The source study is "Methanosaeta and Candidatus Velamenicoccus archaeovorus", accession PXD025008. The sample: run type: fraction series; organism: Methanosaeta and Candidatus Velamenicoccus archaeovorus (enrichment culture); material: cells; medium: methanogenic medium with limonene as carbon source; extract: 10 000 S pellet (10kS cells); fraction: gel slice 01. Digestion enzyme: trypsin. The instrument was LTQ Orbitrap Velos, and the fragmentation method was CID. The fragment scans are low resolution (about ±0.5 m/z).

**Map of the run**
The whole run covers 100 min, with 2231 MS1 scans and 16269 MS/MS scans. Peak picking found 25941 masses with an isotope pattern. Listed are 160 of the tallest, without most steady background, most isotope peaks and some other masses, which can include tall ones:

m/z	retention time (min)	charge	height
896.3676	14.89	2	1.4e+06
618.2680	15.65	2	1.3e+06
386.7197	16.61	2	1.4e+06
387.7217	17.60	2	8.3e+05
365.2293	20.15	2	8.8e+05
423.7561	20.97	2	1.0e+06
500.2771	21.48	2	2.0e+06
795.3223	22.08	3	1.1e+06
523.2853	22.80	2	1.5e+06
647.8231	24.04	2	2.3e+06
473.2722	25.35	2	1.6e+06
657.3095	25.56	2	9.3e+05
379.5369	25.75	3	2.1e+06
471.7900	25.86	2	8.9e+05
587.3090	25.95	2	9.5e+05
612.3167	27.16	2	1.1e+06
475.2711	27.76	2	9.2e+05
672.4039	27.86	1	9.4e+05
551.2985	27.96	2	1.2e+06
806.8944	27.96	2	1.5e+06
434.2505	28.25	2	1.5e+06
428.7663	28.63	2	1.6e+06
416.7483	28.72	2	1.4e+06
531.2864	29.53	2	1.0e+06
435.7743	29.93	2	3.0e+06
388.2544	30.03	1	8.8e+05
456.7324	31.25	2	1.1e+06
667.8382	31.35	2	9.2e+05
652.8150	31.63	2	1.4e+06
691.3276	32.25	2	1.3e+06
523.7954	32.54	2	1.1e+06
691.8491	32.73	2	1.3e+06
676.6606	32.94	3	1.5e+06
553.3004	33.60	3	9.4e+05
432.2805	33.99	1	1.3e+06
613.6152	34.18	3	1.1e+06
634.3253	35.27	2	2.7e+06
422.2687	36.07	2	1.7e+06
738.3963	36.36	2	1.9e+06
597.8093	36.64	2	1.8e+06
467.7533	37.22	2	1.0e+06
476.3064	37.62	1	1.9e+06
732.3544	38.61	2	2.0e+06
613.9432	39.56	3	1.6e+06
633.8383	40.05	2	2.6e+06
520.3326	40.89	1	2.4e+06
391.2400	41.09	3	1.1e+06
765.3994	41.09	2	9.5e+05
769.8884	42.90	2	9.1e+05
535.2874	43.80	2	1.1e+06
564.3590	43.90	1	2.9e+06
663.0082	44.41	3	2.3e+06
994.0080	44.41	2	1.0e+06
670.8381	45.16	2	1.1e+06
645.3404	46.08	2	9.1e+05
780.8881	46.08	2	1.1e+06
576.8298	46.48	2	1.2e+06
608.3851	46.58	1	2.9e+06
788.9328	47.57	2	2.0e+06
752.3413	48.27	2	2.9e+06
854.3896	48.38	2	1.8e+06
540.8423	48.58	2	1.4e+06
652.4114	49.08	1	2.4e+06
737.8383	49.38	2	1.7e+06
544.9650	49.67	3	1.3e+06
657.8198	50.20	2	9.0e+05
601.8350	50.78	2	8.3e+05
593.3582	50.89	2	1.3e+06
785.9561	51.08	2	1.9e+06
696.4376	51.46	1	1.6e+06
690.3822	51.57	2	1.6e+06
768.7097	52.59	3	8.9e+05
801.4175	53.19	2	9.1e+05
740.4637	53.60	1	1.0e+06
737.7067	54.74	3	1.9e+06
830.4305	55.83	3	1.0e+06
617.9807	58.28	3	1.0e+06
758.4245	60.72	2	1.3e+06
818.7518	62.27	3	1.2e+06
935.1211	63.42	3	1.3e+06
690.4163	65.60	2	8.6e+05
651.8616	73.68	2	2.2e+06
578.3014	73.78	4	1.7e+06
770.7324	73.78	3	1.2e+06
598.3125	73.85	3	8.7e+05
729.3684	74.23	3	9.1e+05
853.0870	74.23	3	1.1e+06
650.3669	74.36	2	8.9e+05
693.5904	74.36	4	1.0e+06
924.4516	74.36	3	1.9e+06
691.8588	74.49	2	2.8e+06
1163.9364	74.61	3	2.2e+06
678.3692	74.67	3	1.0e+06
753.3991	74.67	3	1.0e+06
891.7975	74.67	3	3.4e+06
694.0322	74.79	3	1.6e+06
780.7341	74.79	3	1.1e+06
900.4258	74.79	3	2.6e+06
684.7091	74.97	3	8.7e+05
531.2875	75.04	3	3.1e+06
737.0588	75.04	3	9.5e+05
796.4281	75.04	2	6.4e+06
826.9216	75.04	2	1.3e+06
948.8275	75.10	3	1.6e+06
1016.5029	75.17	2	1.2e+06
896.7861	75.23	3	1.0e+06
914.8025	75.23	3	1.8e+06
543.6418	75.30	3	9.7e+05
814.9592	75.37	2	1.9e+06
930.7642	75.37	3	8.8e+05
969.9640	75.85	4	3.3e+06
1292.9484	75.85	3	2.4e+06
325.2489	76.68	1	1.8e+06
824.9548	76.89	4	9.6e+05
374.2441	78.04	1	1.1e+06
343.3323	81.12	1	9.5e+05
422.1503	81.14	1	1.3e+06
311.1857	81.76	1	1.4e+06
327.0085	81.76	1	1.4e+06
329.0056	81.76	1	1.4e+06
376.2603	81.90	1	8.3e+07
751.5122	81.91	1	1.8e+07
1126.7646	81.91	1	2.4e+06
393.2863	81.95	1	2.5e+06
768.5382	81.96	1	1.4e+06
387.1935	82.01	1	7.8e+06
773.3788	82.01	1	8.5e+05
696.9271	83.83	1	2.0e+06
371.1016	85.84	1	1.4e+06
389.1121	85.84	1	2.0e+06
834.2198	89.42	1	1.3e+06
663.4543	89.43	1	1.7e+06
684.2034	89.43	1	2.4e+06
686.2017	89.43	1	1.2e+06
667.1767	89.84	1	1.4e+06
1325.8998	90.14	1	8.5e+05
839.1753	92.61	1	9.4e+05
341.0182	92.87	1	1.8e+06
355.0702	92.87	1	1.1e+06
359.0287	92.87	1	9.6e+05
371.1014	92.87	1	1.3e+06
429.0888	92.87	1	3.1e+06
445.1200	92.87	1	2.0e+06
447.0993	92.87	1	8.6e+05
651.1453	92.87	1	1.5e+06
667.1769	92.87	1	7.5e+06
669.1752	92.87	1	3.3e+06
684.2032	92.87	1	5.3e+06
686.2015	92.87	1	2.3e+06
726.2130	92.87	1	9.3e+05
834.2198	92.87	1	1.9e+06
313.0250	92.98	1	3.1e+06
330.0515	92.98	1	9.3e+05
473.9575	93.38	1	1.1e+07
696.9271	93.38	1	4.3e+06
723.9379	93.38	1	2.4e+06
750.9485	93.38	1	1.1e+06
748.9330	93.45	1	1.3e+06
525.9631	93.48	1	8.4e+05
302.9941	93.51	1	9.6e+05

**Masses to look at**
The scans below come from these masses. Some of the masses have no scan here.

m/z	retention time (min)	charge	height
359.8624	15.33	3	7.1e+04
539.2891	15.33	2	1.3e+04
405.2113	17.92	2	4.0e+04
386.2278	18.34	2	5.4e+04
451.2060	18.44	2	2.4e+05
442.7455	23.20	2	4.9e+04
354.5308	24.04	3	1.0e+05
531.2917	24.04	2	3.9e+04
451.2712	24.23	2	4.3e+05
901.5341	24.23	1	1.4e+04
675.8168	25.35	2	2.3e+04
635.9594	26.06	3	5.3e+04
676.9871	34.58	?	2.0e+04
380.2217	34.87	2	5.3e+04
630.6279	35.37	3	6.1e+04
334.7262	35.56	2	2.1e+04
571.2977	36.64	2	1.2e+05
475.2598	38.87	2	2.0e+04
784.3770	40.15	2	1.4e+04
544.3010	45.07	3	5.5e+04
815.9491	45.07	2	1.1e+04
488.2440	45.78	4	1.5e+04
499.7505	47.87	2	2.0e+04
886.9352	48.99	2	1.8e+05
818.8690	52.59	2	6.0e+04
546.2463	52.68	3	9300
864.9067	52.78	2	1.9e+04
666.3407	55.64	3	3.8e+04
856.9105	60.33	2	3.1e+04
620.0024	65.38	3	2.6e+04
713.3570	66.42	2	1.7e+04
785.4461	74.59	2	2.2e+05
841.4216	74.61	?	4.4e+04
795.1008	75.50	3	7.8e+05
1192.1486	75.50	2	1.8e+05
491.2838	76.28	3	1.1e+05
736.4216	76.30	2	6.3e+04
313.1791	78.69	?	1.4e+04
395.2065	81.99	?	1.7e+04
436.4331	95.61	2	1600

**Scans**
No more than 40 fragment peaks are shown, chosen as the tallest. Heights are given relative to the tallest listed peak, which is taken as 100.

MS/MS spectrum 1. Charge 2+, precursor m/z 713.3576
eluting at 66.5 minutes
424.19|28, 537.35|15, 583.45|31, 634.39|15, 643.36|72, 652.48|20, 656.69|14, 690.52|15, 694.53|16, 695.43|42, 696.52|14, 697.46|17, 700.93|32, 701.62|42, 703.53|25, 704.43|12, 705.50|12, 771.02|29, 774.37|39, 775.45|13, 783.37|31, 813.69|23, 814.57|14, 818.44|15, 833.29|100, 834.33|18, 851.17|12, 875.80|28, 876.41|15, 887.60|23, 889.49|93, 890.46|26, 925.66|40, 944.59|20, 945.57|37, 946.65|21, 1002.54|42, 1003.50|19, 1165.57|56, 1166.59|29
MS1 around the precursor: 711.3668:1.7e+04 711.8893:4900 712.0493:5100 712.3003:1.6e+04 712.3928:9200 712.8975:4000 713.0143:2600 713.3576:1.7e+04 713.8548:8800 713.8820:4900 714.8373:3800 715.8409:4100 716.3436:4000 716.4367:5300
Explained peaks:
y7	889.49
y5	643.36
y9	1165.57
y8	1002.54
y6	774.37
b6	783.37
y9 2+	583.45
y9 M+1	1166.59
b3	424.19
y7 M+1	890.46
b5	652.48
y8 M+1	1003.50
b5-H2O	634.39
b4	537.35
y6 M+1	775.45
Possible peptides:
1. IFYIDMPEELR 99%

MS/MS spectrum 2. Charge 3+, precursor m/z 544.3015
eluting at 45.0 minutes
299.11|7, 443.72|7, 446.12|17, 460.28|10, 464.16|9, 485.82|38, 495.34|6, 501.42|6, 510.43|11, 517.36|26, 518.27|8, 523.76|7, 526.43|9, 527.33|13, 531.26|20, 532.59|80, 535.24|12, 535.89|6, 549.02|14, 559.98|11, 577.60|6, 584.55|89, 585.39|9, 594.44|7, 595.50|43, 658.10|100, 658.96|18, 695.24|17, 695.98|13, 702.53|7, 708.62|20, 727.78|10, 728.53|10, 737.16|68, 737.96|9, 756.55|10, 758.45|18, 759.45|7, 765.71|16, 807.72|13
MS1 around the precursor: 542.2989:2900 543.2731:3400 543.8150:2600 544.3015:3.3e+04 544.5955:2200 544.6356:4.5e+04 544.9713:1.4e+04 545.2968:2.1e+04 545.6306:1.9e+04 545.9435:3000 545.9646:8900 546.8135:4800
Explained peaks:
y13 2+	658.10
y12 2+	584.55
y15 2+	737.16
y5	531.26
y14 2+	708.62
y8	758.45
b5-H2O	446.12
y16 2+	765.71
y11 2+	549.02
b6	535.24
y4	460.28
b5	464.16
y9 2+	443.72
y8 M+1	759.45
b4-H2O	299.11
Possible peptides:
1. TGGTFAPLKGGLADVAR 99%

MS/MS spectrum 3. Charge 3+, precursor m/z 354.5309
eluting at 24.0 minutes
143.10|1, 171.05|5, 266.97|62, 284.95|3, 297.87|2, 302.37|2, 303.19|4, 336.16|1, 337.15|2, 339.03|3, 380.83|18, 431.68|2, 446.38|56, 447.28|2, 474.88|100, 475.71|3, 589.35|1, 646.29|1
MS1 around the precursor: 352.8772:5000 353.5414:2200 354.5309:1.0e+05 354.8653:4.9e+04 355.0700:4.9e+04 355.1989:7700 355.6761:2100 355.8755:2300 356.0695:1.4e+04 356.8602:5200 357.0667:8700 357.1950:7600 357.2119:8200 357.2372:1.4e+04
Explained peaks:
y9 2+	474.88
y8 2+	446.38
y7 2+	380.83
b2	171.05
y2	303.19
y8 3+	297.87
Possible peptides:
1. LGMGVSVDKR 90%

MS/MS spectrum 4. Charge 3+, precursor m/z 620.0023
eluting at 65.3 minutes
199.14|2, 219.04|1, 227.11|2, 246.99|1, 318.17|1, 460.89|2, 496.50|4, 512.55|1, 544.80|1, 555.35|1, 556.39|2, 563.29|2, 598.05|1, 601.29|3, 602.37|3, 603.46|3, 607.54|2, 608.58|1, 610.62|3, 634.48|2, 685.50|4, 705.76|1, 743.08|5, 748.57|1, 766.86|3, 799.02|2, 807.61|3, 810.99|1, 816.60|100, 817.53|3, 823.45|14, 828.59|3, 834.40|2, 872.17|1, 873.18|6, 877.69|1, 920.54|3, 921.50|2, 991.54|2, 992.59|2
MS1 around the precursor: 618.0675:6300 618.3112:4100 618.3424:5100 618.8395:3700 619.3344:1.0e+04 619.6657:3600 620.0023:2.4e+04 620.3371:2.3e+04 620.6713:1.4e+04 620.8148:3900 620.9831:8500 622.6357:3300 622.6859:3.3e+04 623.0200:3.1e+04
Explained peaks:
y15 2+	816.60
y16 2+	873.18
y14 2+	743.08
y13 2+	685.50
y15-H2O 2+	807.61
b2	227.11
y6	634.48
Possible peptides:
1. IIFDGIEHVSIASLSEK 99%

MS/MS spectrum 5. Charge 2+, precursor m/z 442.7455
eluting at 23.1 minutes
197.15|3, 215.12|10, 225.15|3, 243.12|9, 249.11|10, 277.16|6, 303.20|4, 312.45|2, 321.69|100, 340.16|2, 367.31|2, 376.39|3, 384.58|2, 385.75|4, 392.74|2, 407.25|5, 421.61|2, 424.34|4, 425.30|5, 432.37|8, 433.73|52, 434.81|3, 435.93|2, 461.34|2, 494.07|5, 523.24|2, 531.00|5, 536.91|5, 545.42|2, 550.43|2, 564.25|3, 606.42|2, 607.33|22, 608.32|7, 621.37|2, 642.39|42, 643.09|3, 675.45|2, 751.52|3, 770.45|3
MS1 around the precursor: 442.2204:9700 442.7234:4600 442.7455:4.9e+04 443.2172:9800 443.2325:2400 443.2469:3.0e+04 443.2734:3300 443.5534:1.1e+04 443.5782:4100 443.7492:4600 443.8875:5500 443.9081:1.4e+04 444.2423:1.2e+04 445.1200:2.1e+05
Explained peaks:
y5 2+	321.69
parent-H2O 2+	433.73
y5	642.39
a2	215.12
b2	243.12
y3	432.37
a4	425.30
y2	303.20
b2-H2O	225.15
b5-H2O	564.25
Possible peptides:
1. EIPIEQR 70%

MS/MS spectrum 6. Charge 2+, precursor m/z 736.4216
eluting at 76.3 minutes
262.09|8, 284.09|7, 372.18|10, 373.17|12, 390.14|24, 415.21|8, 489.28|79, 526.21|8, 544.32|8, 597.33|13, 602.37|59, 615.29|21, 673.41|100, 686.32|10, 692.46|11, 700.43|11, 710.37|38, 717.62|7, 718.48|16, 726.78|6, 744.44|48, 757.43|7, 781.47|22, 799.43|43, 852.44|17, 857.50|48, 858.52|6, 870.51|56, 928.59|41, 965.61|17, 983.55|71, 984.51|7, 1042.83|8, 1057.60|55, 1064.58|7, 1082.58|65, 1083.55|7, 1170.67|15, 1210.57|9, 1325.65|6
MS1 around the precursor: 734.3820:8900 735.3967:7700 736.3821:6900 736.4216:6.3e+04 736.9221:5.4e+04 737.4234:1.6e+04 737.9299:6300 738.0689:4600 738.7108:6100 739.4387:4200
Explained peaks:
y6	673.41
y4	489.28
b10	983.55
b11	1082.58
y5	602.37
b9	870.51
y10	1057.60
y7	744.44
y8	857.50
b8	799.43
y9	928.59
b7-H2O	710.37
y3	390.14
b8-H2O	781.47
b6	615.29
b9-H2O	852.44
b10-H2O	965.61
y11	1170.67
b6-H2O	597.33
y3-NH3	373.17
a7	700.43
y13 2+	686.32
y3-H2O	372.18
b12	1210.57
b5-H2O	526.21
b4	415.21
y2	262.09
b5	544.32
b10 M+1	984.51
b11-H2O	1064.58
b3-H2O	284.09
b11 M+1	1083.55
b13	1325.65
y8 M+1	858.52
Possible peptides:
1. TSLIEAIAALVQDK 99%

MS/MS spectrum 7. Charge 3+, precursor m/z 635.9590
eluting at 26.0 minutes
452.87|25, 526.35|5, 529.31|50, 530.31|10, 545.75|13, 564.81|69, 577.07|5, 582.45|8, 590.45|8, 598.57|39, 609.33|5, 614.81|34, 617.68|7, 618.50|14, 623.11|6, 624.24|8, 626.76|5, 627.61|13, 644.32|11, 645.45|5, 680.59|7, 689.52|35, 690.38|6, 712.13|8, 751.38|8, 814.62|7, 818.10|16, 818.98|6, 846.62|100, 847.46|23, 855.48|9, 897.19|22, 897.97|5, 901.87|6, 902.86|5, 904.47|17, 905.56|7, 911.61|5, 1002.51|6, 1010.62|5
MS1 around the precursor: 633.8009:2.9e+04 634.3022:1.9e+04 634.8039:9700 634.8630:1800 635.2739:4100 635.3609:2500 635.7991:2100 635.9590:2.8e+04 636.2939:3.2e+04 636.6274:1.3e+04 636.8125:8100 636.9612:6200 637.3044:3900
Explained peaks:
y15 2+	846.62
y15 3+	564.81
y5	529.31
y16 3+	598.57
b12 2+	689.52
y8 2+	452.87
y16 2+	897.19
y8	904.47
y14 2+	818.10
y14 3+	545.75
y6	644.32
y5 M+1	530.31
b8	855.48
y12 2+	712.13
y10 2+	590.45
y8 M+1	905.56
b9	1002.51
y9 2+	526.35
y6 M+1	645.45
Possible peptides:
1. ITGPDNEKM[Oxidation]PYDPDAAR 99%

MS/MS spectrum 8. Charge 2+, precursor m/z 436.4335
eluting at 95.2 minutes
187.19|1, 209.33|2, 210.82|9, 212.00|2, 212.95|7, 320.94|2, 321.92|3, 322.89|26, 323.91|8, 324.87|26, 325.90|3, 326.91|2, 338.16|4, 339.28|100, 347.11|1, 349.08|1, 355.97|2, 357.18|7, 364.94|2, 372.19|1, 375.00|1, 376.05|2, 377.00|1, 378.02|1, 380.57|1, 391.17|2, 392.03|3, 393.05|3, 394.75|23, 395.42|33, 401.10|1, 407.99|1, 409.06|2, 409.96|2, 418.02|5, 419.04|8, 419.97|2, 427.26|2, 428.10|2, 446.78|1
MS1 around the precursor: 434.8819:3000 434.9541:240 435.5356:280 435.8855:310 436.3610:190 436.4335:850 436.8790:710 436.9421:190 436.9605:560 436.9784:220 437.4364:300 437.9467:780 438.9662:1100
Explained peaks: -
Possible peptides: none found

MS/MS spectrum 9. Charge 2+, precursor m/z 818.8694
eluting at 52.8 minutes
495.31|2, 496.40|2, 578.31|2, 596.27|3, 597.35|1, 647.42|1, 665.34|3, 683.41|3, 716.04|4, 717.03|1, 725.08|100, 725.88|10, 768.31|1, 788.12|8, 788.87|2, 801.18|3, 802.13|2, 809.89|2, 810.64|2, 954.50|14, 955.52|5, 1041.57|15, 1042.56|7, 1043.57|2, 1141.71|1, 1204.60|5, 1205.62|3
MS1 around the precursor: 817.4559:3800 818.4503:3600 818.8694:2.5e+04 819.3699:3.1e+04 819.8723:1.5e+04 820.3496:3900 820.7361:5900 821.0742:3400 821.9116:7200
Explained peaks:
y12 2+	725.08
y9	1041.57
y8	954.50
y9 M+1	1042.56
y8 M+1	955.52
y10	1204.60
y12-H2O 2+	716.04
b6	683.41
b5	596.27
y10 M+1	1205.62
b6-H2O	665.34
b5-H2O	578.31
b5 M+1	597.35
Possible peptides:
1. TSPFYSPETMSSFR 90%

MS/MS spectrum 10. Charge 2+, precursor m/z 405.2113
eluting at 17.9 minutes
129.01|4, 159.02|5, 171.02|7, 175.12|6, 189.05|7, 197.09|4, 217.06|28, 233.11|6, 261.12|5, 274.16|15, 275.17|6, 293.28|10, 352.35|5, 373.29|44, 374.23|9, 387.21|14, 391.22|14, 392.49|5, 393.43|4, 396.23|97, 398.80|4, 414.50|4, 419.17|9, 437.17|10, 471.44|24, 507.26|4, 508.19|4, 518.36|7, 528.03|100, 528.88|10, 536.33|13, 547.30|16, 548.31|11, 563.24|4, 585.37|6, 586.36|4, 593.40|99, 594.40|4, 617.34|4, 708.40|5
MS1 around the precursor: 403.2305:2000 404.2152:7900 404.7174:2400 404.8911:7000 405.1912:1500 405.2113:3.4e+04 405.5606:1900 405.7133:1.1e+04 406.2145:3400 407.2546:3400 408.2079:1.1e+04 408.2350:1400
Explained peaks:
y5	593.40
parent-H2O 2+	396.23
y3	373.29
b2	217.06
b3 or y2	274.16
y4	536.33
b4	437.17
y3 M+1	374.23
b4-H2O	419.17
a2	189.05
y1	175.12
y6	708.40
b6-H2O	617.34
y5 M+1	594.40
Possible peptides:
1. TDGYVVR 99%

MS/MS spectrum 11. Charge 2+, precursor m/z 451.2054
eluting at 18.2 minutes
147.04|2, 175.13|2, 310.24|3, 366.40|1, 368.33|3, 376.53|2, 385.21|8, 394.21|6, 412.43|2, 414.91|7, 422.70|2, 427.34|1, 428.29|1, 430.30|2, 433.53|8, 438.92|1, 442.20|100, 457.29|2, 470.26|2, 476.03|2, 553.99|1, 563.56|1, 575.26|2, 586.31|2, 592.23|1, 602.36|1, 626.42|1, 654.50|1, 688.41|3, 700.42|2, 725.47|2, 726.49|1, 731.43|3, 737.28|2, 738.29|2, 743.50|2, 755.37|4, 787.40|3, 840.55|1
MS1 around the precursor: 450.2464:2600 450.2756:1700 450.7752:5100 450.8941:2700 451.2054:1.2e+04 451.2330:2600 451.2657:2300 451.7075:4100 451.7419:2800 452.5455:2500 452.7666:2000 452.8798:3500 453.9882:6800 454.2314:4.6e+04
Explained peaks:
parent-H2O 2+	442.20
y6-H2O 2+	385.21
y6 2+	394.21
b7	755.37
y2	310.24
y6	787.40
y5	700.42
b7-H2O	737.28
y4	586.31
y3	457.29
Possible peptides:
1. GGSNEFYK 99%

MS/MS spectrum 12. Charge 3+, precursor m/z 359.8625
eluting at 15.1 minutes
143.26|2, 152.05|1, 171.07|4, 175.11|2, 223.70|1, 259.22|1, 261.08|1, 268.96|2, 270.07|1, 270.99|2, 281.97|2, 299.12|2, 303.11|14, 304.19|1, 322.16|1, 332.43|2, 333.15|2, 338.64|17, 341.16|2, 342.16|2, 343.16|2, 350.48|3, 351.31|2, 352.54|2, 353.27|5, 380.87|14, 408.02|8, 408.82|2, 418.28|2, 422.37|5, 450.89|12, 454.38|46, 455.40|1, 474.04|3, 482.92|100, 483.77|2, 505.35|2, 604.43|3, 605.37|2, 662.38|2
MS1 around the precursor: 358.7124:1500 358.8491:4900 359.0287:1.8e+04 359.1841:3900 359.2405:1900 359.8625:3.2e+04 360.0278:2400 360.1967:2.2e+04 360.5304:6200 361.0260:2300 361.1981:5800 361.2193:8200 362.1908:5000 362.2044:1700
Relative to scan 3, the neutral mass is about 15.99 Da heavier. The peaks in common include scan 3's b2, y2 and y7 2+. Shifted by that mass, divided by the ion's charge: that scan's y8 2+ to 454.38, y9 2+ to 482.92.
Explained peaks:
y9 2+	482.92
y8 2+	454.38
y7 2+	380.87
y2	303.11
b2	171.07
y5	604.43
y3	418.28
Possible peptides:
1. LGM[Oxidation]GVSVDKR 99%

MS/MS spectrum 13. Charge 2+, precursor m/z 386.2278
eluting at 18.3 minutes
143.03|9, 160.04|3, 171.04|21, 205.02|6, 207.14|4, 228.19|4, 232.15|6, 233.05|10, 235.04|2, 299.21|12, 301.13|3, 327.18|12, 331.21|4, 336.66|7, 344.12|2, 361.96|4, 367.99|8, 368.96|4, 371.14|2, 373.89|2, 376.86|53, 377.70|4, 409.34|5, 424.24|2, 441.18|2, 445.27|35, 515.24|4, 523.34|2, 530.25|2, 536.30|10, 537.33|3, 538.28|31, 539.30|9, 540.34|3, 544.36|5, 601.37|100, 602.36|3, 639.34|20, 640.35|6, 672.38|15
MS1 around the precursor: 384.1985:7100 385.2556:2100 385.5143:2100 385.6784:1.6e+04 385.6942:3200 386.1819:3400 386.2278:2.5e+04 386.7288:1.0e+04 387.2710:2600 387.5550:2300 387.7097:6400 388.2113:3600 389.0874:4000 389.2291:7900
Explained peaks:
y6	601.37
parent-H2O 2+	376.86
y4	445.27
b2	171.04
y7	672.38
a4	299.21
b4	327.18
a2	143.03
y7 2+	336.66
y2	232.15
y5	544.36
b3	228.19
y3	331.21
b6	540.34
y6 M+1	602.36
b5	441.18
b5-NH3	424.24
b6-NH3	523.34
Possible peptides:
1. VAGVNVGR 99%

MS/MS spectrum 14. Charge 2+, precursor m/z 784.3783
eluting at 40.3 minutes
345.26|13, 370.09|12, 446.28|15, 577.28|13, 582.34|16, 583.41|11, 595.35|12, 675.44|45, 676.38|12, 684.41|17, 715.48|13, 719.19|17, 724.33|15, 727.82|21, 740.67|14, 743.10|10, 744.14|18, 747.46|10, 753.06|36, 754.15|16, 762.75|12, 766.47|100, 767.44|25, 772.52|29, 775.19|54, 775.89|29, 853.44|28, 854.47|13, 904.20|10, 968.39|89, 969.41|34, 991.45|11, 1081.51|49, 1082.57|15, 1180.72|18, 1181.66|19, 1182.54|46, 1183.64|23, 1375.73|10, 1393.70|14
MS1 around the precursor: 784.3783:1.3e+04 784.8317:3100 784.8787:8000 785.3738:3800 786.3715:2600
Explained peaks:
y8	968.39
parent-H2O 2+	775.19
y9	1081.51
y10	1182.54
y12-H2O 2+	675.44
y8 M+1	969.41
y7	853.44
y10 M+1	1183.64
y13 2+	727.82
y12 2+	684.41
b6-H2O	582.34
y4	446.28
y9 M+1	1082.57
y6	724.33
b13	1393.70
y3	345.26
y7 M+1	854.47
y5	577.28
b7	715.48
b9	991.45
Possible peptides:
1. LSGQTLDEM[Oxidation]MTAVR 98%

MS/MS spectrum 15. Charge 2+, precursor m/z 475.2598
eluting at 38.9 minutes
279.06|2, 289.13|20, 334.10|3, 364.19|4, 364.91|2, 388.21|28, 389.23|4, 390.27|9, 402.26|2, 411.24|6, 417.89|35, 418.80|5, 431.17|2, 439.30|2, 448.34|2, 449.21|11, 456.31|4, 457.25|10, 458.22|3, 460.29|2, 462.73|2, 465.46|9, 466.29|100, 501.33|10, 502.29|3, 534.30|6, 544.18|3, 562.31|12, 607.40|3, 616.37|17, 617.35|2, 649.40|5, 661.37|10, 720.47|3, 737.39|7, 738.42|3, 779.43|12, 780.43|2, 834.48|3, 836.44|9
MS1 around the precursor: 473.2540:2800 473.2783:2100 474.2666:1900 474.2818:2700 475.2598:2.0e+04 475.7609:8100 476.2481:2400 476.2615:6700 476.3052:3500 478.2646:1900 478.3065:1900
Explained peaks:
parent-H2O 2+	466.29
y4	388.21
y3	289.13
y6	616.37
b5	562.31
y7	779.43
b4	449.21
y5	501.33
b6	661.37
y8	836.44
y7 2+	390.27
a5	534.30
y4 M+1	389.23
b3	334.10
y5 M+1	502.29
y7 M+1	780.43
b4-H2O	431.17
y6 M+1	617.35
Possible peptides:
1. LGYDIVGGR 99%

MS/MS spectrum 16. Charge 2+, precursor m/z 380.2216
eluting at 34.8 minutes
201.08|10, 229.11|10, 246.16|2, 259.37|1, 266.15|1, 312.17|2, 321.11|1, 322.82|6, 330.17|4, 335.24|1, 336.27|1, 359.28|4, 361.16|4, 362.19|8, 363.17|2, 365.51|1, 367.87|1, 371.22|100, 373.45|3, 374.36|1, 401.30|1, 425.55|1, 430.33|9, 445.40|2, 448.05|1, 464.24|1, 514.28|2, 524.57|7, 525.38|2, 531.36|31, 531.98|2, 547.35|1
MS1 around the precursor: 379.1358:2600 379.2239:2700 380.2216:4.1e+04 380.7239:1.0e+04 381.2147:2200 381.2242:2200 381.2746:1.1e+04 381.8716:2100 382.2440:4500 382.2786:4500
Explained peaks:
parent-H2O 2+	371.22
y5	531.36
a2	201.08
b2	229.11
y4	430.33
y6 2+	322.82
y3	359.28
b3	330.17
y2	246.16
Possible peptides:
1. DLTALAR 99%

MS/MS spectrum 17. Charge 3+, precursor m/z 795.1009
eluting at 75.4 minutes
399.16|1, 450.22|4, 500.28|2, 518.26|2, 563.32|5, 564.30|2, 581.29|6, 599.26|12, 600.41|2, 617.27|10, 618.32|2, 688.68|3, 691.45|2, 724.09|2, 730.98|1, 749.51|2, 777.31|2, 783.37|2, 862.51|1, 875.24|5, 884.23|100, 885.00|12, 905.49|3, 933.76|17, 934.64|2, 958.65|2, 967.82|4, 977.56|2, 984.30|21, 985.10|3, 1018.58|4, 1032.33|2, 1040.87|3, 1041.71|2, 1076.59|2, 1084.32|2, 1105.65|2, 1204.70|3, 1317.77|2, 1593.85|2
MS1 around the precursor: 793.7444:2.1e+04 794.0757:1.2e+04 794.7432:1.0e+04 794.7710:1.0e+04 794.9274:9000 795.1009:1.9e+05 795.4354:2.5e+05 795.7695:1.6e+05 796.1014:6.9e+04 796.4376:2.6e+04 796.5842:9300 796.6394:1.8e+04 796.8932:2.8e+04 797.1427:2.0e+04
Explained peaks:
y16 2+	884.23
y18 2+	984.30
y17 2+	933.76
b6-H2O	599.26
b6	617.27
y4	563.32
b19 2+	967.82
y3	450.22
y8	1018.58
y7	905.49
y5	691.45
b19-H2O 2+	958.65
b6-H2O M+1	600.41
b6 M+1	618.32
b5	518.26
y4 M+1	564.30
b16	1593.85
Possible peptides:
1. DTSLTVPPGIEGVVIDVQIFQR 99%

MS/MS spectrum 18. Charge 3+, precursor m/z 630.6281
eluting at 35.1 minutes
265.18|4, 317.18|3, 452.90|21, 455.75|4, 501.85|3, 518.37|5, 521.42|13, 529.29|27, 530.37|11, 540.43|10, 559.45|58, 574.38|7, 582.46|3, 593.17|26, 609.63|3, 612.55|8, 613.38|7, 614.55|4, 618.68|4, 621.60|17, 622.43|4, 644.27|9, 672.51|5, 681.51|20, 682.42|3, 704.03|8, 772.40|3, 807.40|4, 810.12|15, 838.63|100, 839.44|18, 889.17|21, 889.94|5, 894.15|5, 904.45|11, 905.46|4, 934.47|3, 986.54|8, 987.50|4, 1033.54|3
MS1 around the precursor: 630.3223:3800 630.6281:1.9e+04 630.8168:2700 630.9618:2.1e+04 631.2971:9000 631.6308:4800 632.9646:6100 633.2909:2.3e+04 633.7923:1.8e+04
Compared with scan 7, this peptide measures about 15.99 Da lighter. Recurring here: scan 7's y5, y6, y8 and y8 2+. Moved by the same mass, divided by the ion's charge: scan 7's b9 to 986.54, b12 2+ to 681.51, y9 2+ to 518.37, y10 2+ to 582.46, y12 2+ to 704.03.
Explained peaks:
y15 2+	838.63
y15 3+	559.45
y5	529.29
y16 3+	593.17
y8 2+	452.90
y16 2+	889.17
b12 2+	681.51
y14 2+	810.12
y5 M+1	530.37
y8	904.45
y14 3+	540.43
y6	644.27
b9	986.54
y12 2+	704.03
y9 2+	518.37
b12-H2O 2+	672.51
y8 M+1	905.46
y7	807.40
b9 M+1	987.50
y5 2+	265.18
y3	317.18
y10 2+	582.46
Possible peptides:
1. ITGPDNEKMPYDPDAAR 99%

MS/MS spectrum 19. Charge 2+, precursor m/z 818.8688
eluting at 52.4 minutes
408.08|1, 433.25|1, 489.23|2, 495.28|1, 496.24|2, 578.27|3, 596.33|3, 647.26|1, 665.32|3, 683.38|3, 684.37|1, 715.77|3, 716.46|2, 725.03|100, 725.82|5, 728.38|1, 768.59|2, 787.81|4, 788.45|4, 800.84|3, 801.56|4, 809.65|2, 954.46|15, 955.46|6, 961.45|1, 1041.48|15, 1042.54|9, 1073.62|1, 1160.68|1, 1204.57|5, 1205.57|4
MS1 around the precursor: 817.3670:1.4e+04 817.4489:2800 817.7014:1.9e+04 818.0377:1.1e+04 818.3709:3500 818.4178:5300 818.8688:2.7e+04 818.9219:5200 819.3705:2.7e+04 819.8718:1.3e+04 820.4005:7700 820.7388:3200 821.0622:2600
The same precursor as scan 9 and at about the same time. Recurring here: scan 9's b5, b6, y8, y9, y10 and y12 2+.
Explained peaks:
y12 2+	725.03
y8	954.46
y9	1041.48
y9 M+1	1042.54
y8 M+1	955.46
y10	1204.57
y10 M+1	1205.57
b5-H2O	578.27
b5	596.33
b6-H2O	665.32
b6	683.38
y12-H2O 2+	715.77
y4	496.24
y6	728.38
b6 M+1	684.37
b4	433.25
Possible peptides:
1. TSPFYSPETMSSFR 99%

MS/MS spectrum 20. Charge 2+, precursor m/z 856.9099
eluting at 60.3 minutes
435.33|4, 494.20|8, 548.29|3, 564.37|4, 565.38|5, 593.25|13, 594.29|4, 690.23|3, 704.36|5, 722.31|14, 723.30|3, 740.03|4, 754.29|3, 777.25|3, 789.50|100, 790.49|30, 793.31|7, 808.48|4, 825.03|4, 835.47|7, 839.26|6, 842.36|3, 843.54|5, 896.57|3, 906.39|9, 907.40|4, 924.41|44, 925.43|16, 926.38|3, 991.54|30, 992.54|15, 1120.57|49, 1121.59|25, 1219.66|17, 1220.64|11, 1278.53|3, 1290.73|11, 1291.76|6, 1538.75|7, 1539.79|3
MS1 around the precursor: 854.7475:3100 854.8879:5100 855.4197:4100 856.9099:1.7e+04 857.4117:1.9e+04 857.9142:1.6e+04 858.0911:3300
Explained peaks:
y6	789.50
y9	1120.57
b9	924.41
y8	991.54
y6 M+1	790.49
y9 M+1	1121.59
y10	1219.66
b9 M+1	925.43
y8 M+1	992.54
b7	722.31
b6	593.25
y11	1290.73
y10 M+1	1220.64
b9-H2O	906.39
b5	494.20
b8-H2O	835.47
b14	1538.75
y11 M+1	1291.76
y7-NH3	843.54
a6	565.38
b7-H2O	704.36
y3	435.33
y13 2+	740.03
b6 M+1	594.29
y4	564.37
b14 M+1	1539.79
b12	1278.53
b7 M+1	723.30
Possible peptides:
1. AYGMAVEMAPQEFIR 99%

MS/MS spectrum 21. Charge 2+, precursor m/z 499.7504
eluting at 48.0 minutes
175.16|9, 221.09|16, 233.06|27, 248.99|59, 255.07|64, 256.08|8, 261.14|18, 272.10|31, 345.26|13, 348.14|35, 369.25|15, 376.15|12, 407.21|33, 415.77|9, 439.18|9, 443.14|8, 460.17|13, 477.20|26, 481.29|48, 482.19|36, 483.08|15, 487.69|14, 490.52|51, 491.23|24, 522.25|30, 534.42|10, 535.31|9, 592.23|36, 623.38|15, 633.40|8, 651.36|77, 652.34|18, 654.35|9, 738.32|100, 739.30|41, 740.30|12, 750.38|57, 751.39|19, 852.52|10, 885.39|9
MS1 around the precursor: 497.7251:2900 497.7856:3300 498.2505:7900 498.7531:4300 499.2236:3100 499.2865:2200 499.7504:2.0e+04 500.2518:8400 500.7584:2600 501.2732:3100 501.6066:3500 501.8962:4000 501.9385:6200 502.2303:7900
Explained peaks:
y5	651.36
b2	248.99
y6	750.38
parent-H2O 2+	490.52
b5	592.23
b3	348.14
y3	407.21
y4	522.25
b4	477.20
y6 M+1	751.39
y5 M+1	652.34
a2	221.09
b4-NH3	460.17
y6 2+	376.15
b7	852.52
Possible peptides:
1. [Gln->pyro-Glu]-QHVEDFLK 95%

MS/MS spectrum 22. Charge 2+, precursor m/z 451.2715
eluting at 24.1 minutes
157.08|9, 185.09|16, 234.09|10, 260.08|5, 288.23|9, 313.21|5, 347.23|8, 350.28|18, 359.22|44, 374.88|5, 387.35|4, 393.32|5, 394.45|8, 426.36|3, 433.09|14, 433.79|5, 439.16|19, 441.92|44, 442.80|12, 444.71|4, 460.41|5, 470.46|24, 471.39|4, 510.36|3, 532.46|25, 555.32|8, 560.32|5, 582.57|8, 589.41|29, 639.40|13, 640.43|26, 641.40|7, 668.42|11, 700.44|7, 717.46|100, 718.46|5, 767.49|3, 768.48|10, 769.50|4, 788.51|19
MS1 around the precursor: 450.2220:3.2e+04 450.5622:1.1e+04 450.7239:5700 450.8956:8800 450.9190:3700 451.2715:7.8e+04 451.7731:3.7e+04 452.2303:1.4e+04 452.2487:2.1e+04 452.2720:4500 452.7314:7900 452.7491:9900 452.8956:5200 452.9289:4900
Explained peaks:
y6	717.46
y6 2+	359.22
parent-H2O 2+	441.92
y5	589.41
a6	640.43
y7	788.51
y6-H2O 2+	350.28
b2	185.09
b6	668.42
y2	234.09
a2	157.08
b5	555.32
y3	347.23
y6-NH3	700.44
y4	460.41
b3	313.21
y6 M+1	718.46
Possible peptides:
1. LAQEIISK 99%

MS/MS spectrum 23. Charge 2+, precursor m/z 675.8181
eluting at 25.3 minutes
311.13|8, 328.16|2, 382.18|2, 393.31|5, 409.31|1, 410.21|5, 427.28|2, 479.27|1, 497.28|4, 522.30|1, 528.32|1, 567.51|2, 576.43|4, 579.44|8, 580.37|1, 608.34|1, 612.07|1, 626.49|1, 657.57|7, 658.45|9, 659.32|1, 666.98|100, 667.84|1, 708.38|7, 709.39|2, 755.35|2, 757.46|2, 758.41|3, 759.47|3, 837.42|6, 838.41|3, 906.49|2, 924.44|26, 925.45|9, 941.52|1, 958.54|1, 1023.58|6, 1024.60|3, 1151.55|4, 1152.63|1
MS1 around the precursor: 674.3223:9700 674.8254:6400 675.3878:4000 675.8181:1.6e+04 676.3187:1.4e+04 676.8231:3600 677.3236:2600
Explained peaks:
parent-H2O 2+	666.98
y8	924.44
y8 M+1	925.45
y5	579.44
b3-NH3	311.13
y6	708.38
y9	1023.58
y7	837.42
b4-NH3	410.21
y3	393.31
y10 2+	576.43
y10	1151.55
b5-NH3	497.28
y9 M+1	1024.60
y7 M+1	838.41
y8-H2O	906.49
y6 M+1	709.39
b7-NH3	755.35
b4	427.28
y5 M+1	580.37
y10 M+1	1152.63
b4-H2O	409.31
y4	522.30
Possible peptides:
1. QAQVSEEGEFAR 99%

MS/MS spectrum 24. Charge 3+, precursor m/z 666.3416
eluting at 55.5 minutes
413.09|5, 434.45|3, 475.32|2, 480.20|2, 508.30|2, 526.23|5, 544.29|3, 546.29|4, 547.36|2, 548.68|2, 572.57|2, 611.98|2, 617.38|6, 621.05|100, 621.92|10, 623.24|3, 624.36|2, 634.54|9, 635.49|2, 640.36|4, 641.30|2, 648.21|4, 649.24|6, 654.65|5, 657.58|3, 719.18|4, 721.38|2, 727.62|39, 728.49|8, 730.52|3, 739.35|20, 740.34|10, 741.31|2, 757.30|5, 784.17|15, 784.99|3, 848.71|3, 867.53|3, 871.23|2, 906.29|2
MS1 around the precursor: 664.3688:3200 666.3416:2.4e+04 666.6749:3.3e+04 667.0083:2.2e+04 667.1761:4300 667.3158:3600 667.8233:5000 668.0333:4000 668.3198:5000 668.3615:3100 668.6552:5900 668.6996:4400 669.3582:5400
Explained peaks:
y11 2+	621.05
y13 2+	727.62
b7-H2O	739.35
y14 2+	784.17
b7-H2O M+1	740.34
b11 2+	634.54
y6	617.38
b5-H2O	526.23
b7	757.30
y5	546.29
b6-H2O	640.36
y8	867.53
y7	730.52
b5	544.29
y16 2+	906.29
y10 2+	572.57
y5 M+1	547.36
Possible peptides:
1. EGDELNVPYIHIAAATQR 99%

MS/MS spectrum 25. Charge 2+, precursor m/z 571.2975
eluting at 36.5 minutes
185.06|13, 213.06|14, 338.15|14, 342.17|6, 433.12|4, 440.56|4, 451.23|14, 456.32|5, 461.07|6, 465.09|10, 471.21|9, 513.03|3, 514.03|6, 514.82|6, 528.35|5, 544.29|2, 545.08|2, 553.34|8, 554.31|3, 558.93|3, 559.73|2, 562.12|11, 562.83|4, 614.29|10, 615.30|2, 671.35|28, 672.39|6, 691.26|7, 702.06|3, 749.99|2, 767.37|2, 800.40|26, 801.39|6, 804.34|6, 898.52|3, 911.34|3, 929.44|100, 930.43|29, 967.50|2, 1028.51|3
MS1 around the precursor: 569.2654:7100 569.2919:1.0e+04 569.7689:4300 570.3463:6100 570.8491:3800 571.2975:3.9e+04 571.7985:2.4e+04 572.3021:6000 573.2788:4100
Explained peaks:
y7	929.44
y7 M+1	930.43
y5	671.35
y6	800.40
y3	451.23
b2	213.06
y2	338.15
a2	185.06
parent-H2O 2+	562.12
y4	614.29
y7 2+	465.09
b4	471.21
b6	691.26
y5 M+1	672.39
y6 M+1	801.39
b7	804.34
b3	342.17
b5	528.35
y8	1028.51
y7-H2O	911.34
b8	967.50
y4 M+1	615.30
Possible peptides:
1. LVEEGYIYR 99%

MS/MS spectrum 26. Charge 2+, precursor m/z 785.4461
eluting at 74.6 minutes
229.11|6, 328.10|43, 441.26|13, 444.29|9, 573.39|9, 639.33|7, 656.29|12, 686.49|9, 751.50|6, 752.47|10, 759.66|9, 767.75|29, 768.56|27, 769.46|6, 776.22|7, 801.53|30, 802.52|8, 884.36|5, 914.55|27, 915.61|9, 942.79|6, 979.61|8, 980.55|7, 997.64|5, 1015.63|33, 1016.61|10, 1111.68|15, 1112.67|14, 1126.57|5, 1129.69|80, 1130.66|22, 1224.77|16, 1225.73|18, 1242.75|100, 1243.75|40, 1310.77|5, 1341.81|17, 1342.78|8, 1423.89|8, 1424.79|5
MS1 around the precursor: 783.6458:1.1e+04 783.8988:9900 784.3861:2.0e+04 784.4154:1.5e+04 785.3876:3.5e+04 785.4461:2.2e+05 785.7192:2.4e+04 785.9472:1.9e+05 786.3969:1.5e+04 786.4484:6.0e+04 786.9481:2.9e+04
Explained peaks:
y11	1242.75
y10	1129.69
b3	328.10
y11 M+1	1243.75
y9	1015.63
y7	801.53
y8	914.55
y10 M+1	1130.66
y11-NH3	1225.73
y12	1341.81
y11-H2O	1224.77
y10-H2O	1111.68
b4	441.26
b6	656.29
b7-NH3	752.47
y9 M+1	1016.61
y4	444.29
y8 M+1	915.61
y6	686.49
y5	573.39
b13	1423.89
b9-H2O	979.61
y12 M+1	1342.78
y7 M+1	802.52
b6-NH3	639.33
b2	229.11
b7-H2O	751.50
b7	769.46
b12	1310.77
b10	1126.57
b8	884.36
b13 M+1	1424.79
Possible peptides:
1. NNVLNTLDLEALLK 99%

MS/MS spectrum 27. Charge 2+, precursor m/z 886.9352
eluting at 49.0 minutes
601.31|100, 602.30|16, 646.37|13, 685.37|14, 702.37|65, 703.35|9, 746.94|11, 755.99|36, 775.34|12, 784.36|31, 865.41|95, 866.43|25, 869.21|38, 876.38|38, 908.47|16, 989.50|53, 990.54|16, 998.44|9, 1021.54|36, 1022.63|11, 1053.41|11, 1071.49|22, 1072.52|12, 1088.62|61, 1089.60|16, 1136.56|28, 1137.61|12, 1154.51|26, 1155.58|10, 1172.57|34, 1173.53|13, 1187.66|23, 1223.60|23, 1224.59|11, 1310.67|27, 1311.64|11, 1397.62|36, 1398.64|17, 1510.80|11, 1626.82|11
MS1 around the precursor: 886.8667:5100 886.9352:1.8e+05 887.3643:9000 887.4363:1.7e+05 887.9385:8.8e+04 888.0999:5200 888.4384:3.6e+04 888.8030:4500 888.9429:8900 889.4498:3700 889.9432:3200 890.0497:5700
Explained peaks:
y5	601.31
y7	865.41
y6	702.37
y14 2+	755.99
y9	1021.54
y13	1397.62
b11	1172.57
y10	1136.56
y12	1310.67
b11-H2O	1154.51
y7 M+1	866.43
y11	1223.60
b10	1071.49
b9	908.47
y5 M+1	602.30
y6-NH3	685.37
b11 M+1	1173.53
b10 M+1	1072.52
y10 M+1	1137.61
b10-H2O	1053.41
y14-H2O 2+	746.94
b15	1626.82
y11 M+1	1224.59
y14	1510.80
y12 M+1	1311.64
y9 M+1	1022.63
b11-H2O M+1	1155.58
y6 M+1	703.35
Possible peptides:
1. VYLSSSDGVYTPELDK 99%

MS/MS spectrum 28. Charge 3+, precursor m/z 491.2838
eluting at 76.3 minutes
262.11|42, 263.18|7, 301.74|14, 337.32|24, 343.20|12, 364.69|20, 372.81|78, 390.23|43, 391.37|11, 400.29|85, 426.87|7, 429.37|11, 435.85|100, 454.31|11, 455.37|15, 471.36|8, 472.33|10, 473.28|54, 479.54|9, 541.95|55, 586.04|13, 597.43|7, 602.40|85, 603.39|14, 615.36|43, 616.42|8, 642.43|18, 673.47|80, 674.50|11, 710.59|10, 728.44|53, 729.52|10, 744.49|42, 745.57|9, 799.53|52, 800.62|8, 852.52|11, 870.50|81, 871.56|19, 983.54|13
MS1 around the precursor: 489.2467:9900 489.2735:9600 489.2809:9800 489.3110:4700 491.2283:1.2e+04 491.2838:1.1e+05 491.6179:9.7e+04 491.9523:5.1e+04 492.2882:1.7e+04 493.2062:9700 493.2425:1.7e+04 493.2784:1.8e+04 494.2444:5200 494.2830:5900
Same neutral mass as scan 6, at another charge and at about the same time. Recurring here: scan 6's b8, b9, b10, y2, y3, y5, y6 and y7.
Explained peaks:
b9 2+	435.85
b8 2+	400.29
y5	602.40
b9	870.50
y6	673.47
y7 2+	372.81
b11 2+	541.95
b7	728.44
b8	799.53
b6	615.36
y3	390.23
y7	744.49
y2	262.11
y6 2+	337.32
b7 2+	364.69
b9 M+1	871.56
y12 2+	642.43
y5 M+1	603.39
y5 2+	301.74
y11 2+	586.04
b10	983.54
b9-H2O	852.52
y6 M+1	674.50
y3 M+1	391.37
y8 2+	429.37
y4-NH3	472.33
b7 M+1	729.52
y7 M+1	745.57
b8 M+1	800.62
b6 M+1	616.42
y4-H2O	471.36
b9-H2O 2+	426.87
Possible peptides:
1. TSLIEAIAALVQDK 99%

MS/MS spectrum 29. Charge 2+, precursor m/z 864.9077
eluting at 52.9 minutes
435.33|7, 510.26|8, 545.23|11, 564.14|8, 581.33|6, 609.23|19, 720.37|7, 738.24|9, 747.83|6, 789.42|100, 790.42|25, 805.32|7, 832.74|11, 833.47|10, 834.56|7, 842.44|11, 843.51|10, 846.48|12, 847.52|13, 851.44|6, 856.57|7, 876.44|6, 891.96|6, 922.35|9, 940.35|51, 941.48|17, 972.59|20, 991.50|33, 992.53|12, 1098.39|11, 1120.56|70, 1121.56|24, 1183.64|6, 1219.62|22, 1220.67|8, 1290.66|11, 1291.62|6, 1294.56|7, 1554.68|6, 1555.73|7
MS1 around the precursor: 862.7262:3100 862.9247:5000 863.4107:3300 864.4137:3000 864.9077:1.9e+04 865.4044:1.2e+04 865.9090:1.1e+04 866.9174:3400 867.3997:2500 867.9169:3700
Relative to scan 20, the neutral mass is about 16.00 Da heavier. Recurring here: that scan's y3, y4, y6, y8, y9, y10 and y11. Moved by the same mass: scan 20's b5 to 510.26, b6 to 609.23, b7 to 738.24, b9 to 940.35, b12 to 1294.56.
Explained peaks:
y6	789.42
y9	1120.56
b9	940.35
y8	991.50
y6 M+1	790.42
y9 M+1	1121.56
y10	1219.62
b6	609.23
b9 M+1	941.48
y8 M+1	992.53
y7-H2O	842.44
y11	1290.66
b7	738.24
b9-H2O	922.35
y4	564.14
b5	510.26
y10 M+1	1220.67
y3	435.33
b7-H2O	720.37
b14 M+1	1555.73
b12	1294.56
a6	581.33
y13 2+	747.83
b14	1554.68
b8-H2O	851.44
y11 M+1	1291.62
Possible peptides:
1. AYGM[Oxidation]AVEMAPQEFIR 99%

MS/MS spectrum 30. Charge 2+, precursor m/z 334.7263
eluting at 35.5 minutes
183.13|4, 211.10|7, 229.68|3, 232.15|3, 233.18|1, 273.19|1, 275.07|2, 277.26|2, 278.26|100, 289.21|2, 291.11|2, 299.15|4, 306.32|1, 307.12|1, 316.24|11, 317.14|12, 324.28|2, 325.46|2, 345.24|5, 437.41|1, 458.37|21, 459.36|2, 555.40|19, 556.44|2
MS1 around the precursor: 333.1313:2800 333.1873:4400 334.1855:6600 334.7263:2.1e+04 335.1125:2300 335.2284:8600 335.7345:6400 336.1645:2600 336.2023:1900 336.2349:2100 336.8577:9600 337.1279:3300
Explained peaks: -
Possible peptides: unknown

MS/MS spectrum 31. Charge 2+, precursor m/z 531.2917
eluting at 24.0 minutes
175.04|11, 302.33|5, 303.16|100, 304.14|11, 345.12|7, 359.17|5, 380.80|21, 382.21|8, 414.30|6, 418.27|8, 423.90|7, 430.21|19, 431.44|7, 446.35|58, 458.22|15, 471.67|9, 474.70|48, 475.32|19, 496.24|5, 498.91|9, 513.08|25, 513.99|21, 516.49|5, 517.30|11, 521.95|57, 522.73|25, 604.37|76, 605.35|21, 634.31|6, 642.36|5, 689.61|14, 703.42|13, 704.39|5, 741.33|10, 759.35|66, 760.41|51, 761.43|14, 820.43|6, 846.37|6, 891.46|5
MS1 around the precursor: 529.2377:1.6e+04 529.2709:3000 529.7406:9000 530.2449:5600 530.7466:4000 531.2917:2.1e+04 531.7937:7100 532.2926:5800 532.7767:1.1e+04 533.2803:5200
The same neutral mass as scan 3, in a different charge state and at about the same time. Recurring here: that scan's y2, y7 2+, y8 2+ and y9 2+.
Explained peaks:
y2	303.16
y5	604.37
b8	759.35
y8 2+	446.35
parent-H2O 2+	521.95
y7	760.41
y9 2+	474.70
y7 2+	380.80
y5 M+1	605.35
a5	430.21
b5	458.22
y7 M+1	761.43
y6	703.42
y4	517.30
y1	175.04
b8-H2O	741.33
y3	418.27
y8	891.46
y6 M+1	704.39
b4	359.17
b3	302.33
Possible peptides:
1. LGMGVSVDKR 99%

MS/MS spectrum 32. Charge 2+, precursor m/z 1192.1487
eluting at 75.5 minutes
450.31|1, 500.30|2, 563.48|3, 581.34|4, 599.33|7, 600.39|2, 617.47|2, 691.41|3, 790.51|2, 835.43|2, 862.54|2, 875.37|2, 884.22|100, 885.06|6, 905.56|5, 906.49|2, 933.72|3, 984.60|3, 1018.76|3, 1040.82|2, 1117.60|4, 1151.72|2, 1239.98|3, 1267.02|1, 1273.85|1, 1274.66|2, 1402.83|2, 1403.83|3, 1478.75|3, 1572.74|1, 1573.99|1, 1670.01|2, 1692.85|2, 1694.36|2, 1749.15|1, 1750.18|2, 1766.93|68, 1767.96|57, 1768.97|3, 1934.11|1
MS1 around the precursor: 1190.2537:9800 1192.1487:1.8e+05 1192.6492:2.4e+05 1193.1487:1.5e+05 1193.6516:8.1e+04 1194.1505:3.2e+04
Same neutral mass as scan 17, at another charge and at about the same time. Shared peaks include that scan's b6, y3, y4, y5, y7, y8, y16 2+ and y17 2+.
Explained peaks:
y16 2+	884.22
y16	1766.93
y16 M+1	1767.96
b6-H2O	599.33
y7	905.56
y9	1117.60
y17 2+	933.72
y4	563.48
y8	1018.76
y5	691.41
b15	1478.75
b6	617.47
y15	1670.01
y6	790.51
b6-H2O M+1	600.39
y7 M+1	906.49
b5-H2O	500.30
y3	450.31
b19	1934.11
Possible peptides:
1. DTSLTVPPGIEGVVIDVQIFQR 99%

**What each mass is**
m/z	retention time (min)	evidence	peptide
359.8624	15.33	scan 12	LGM[Oxidation]GVSVDKR
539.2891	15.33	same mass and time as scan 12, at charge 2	LGM[Oxidation]GVSVDKR
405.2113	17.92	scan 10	TDGYVVR
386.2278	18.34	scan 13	VAGVNVGR
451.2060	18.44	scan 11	GGSNEFYK
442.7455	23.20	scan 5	EIPIEQR (uncertain)
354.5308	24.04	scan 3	LGMGVSVDKR
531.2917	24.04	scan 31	LGMGVSVDKR
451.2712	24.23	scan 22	LAQEIISK
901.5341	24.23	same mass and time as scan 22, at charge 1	LAQEIISK
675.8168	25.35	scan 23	QAQVSEEGEFAR
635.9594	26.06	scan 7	ITGPDNEKM[Oxidation]PYDPDAAR
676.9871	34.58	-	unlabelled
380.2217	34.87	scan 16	DLTALAR
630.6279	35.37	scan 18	ITGPDNEKMPYDPDAAR
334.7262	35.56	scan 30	unlabelled
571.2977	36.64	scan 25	LVEEGYIYR
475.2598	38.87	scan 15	LGYDIVGGR
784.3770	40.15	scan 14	LSGQTLDEM[Oxidation]MTAVR
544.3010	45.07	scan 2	TGGTFAPLKGGLADVAR
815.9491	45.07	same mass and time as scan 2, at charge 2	TGGTFAPLKGGLADVAR
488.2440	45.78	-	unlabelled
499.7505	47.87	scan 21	[Gln->pyro-Glu]-QHVEDFLK
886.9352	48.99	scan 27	VYLSSSDGVYTPELDK
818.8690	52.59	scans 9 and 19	TSPFYSPETMSSFR
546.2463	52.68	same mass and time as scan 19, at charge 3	TSPFYSPETMSSFR
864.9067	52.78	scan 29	AYGM[Oxidation]AVEMAPQEFIR
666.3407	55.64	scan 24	EGDELNVPYIHIAAATQR
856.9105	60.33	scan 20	AYGMAVEMAPQEFIR
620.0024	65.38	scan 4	IIFDGIEHVSIASLSEK
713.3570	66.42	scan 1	IFYIDMPEELR
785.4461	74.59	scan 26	NNVLNTLDLEALLK
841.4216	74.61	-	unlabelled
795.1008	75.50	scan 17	DTSLTVPPGIEGVVIDVQIFQR
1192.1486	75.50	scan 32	DTSLTVPPGIEGVVIDVQIFQR
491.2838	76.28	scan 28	TSLIEAIAALVQDK
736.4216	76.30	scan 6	TSLIEAIAALVQDK
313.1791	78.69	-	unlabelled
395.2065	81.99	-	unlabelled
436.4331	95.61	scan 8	unlabelled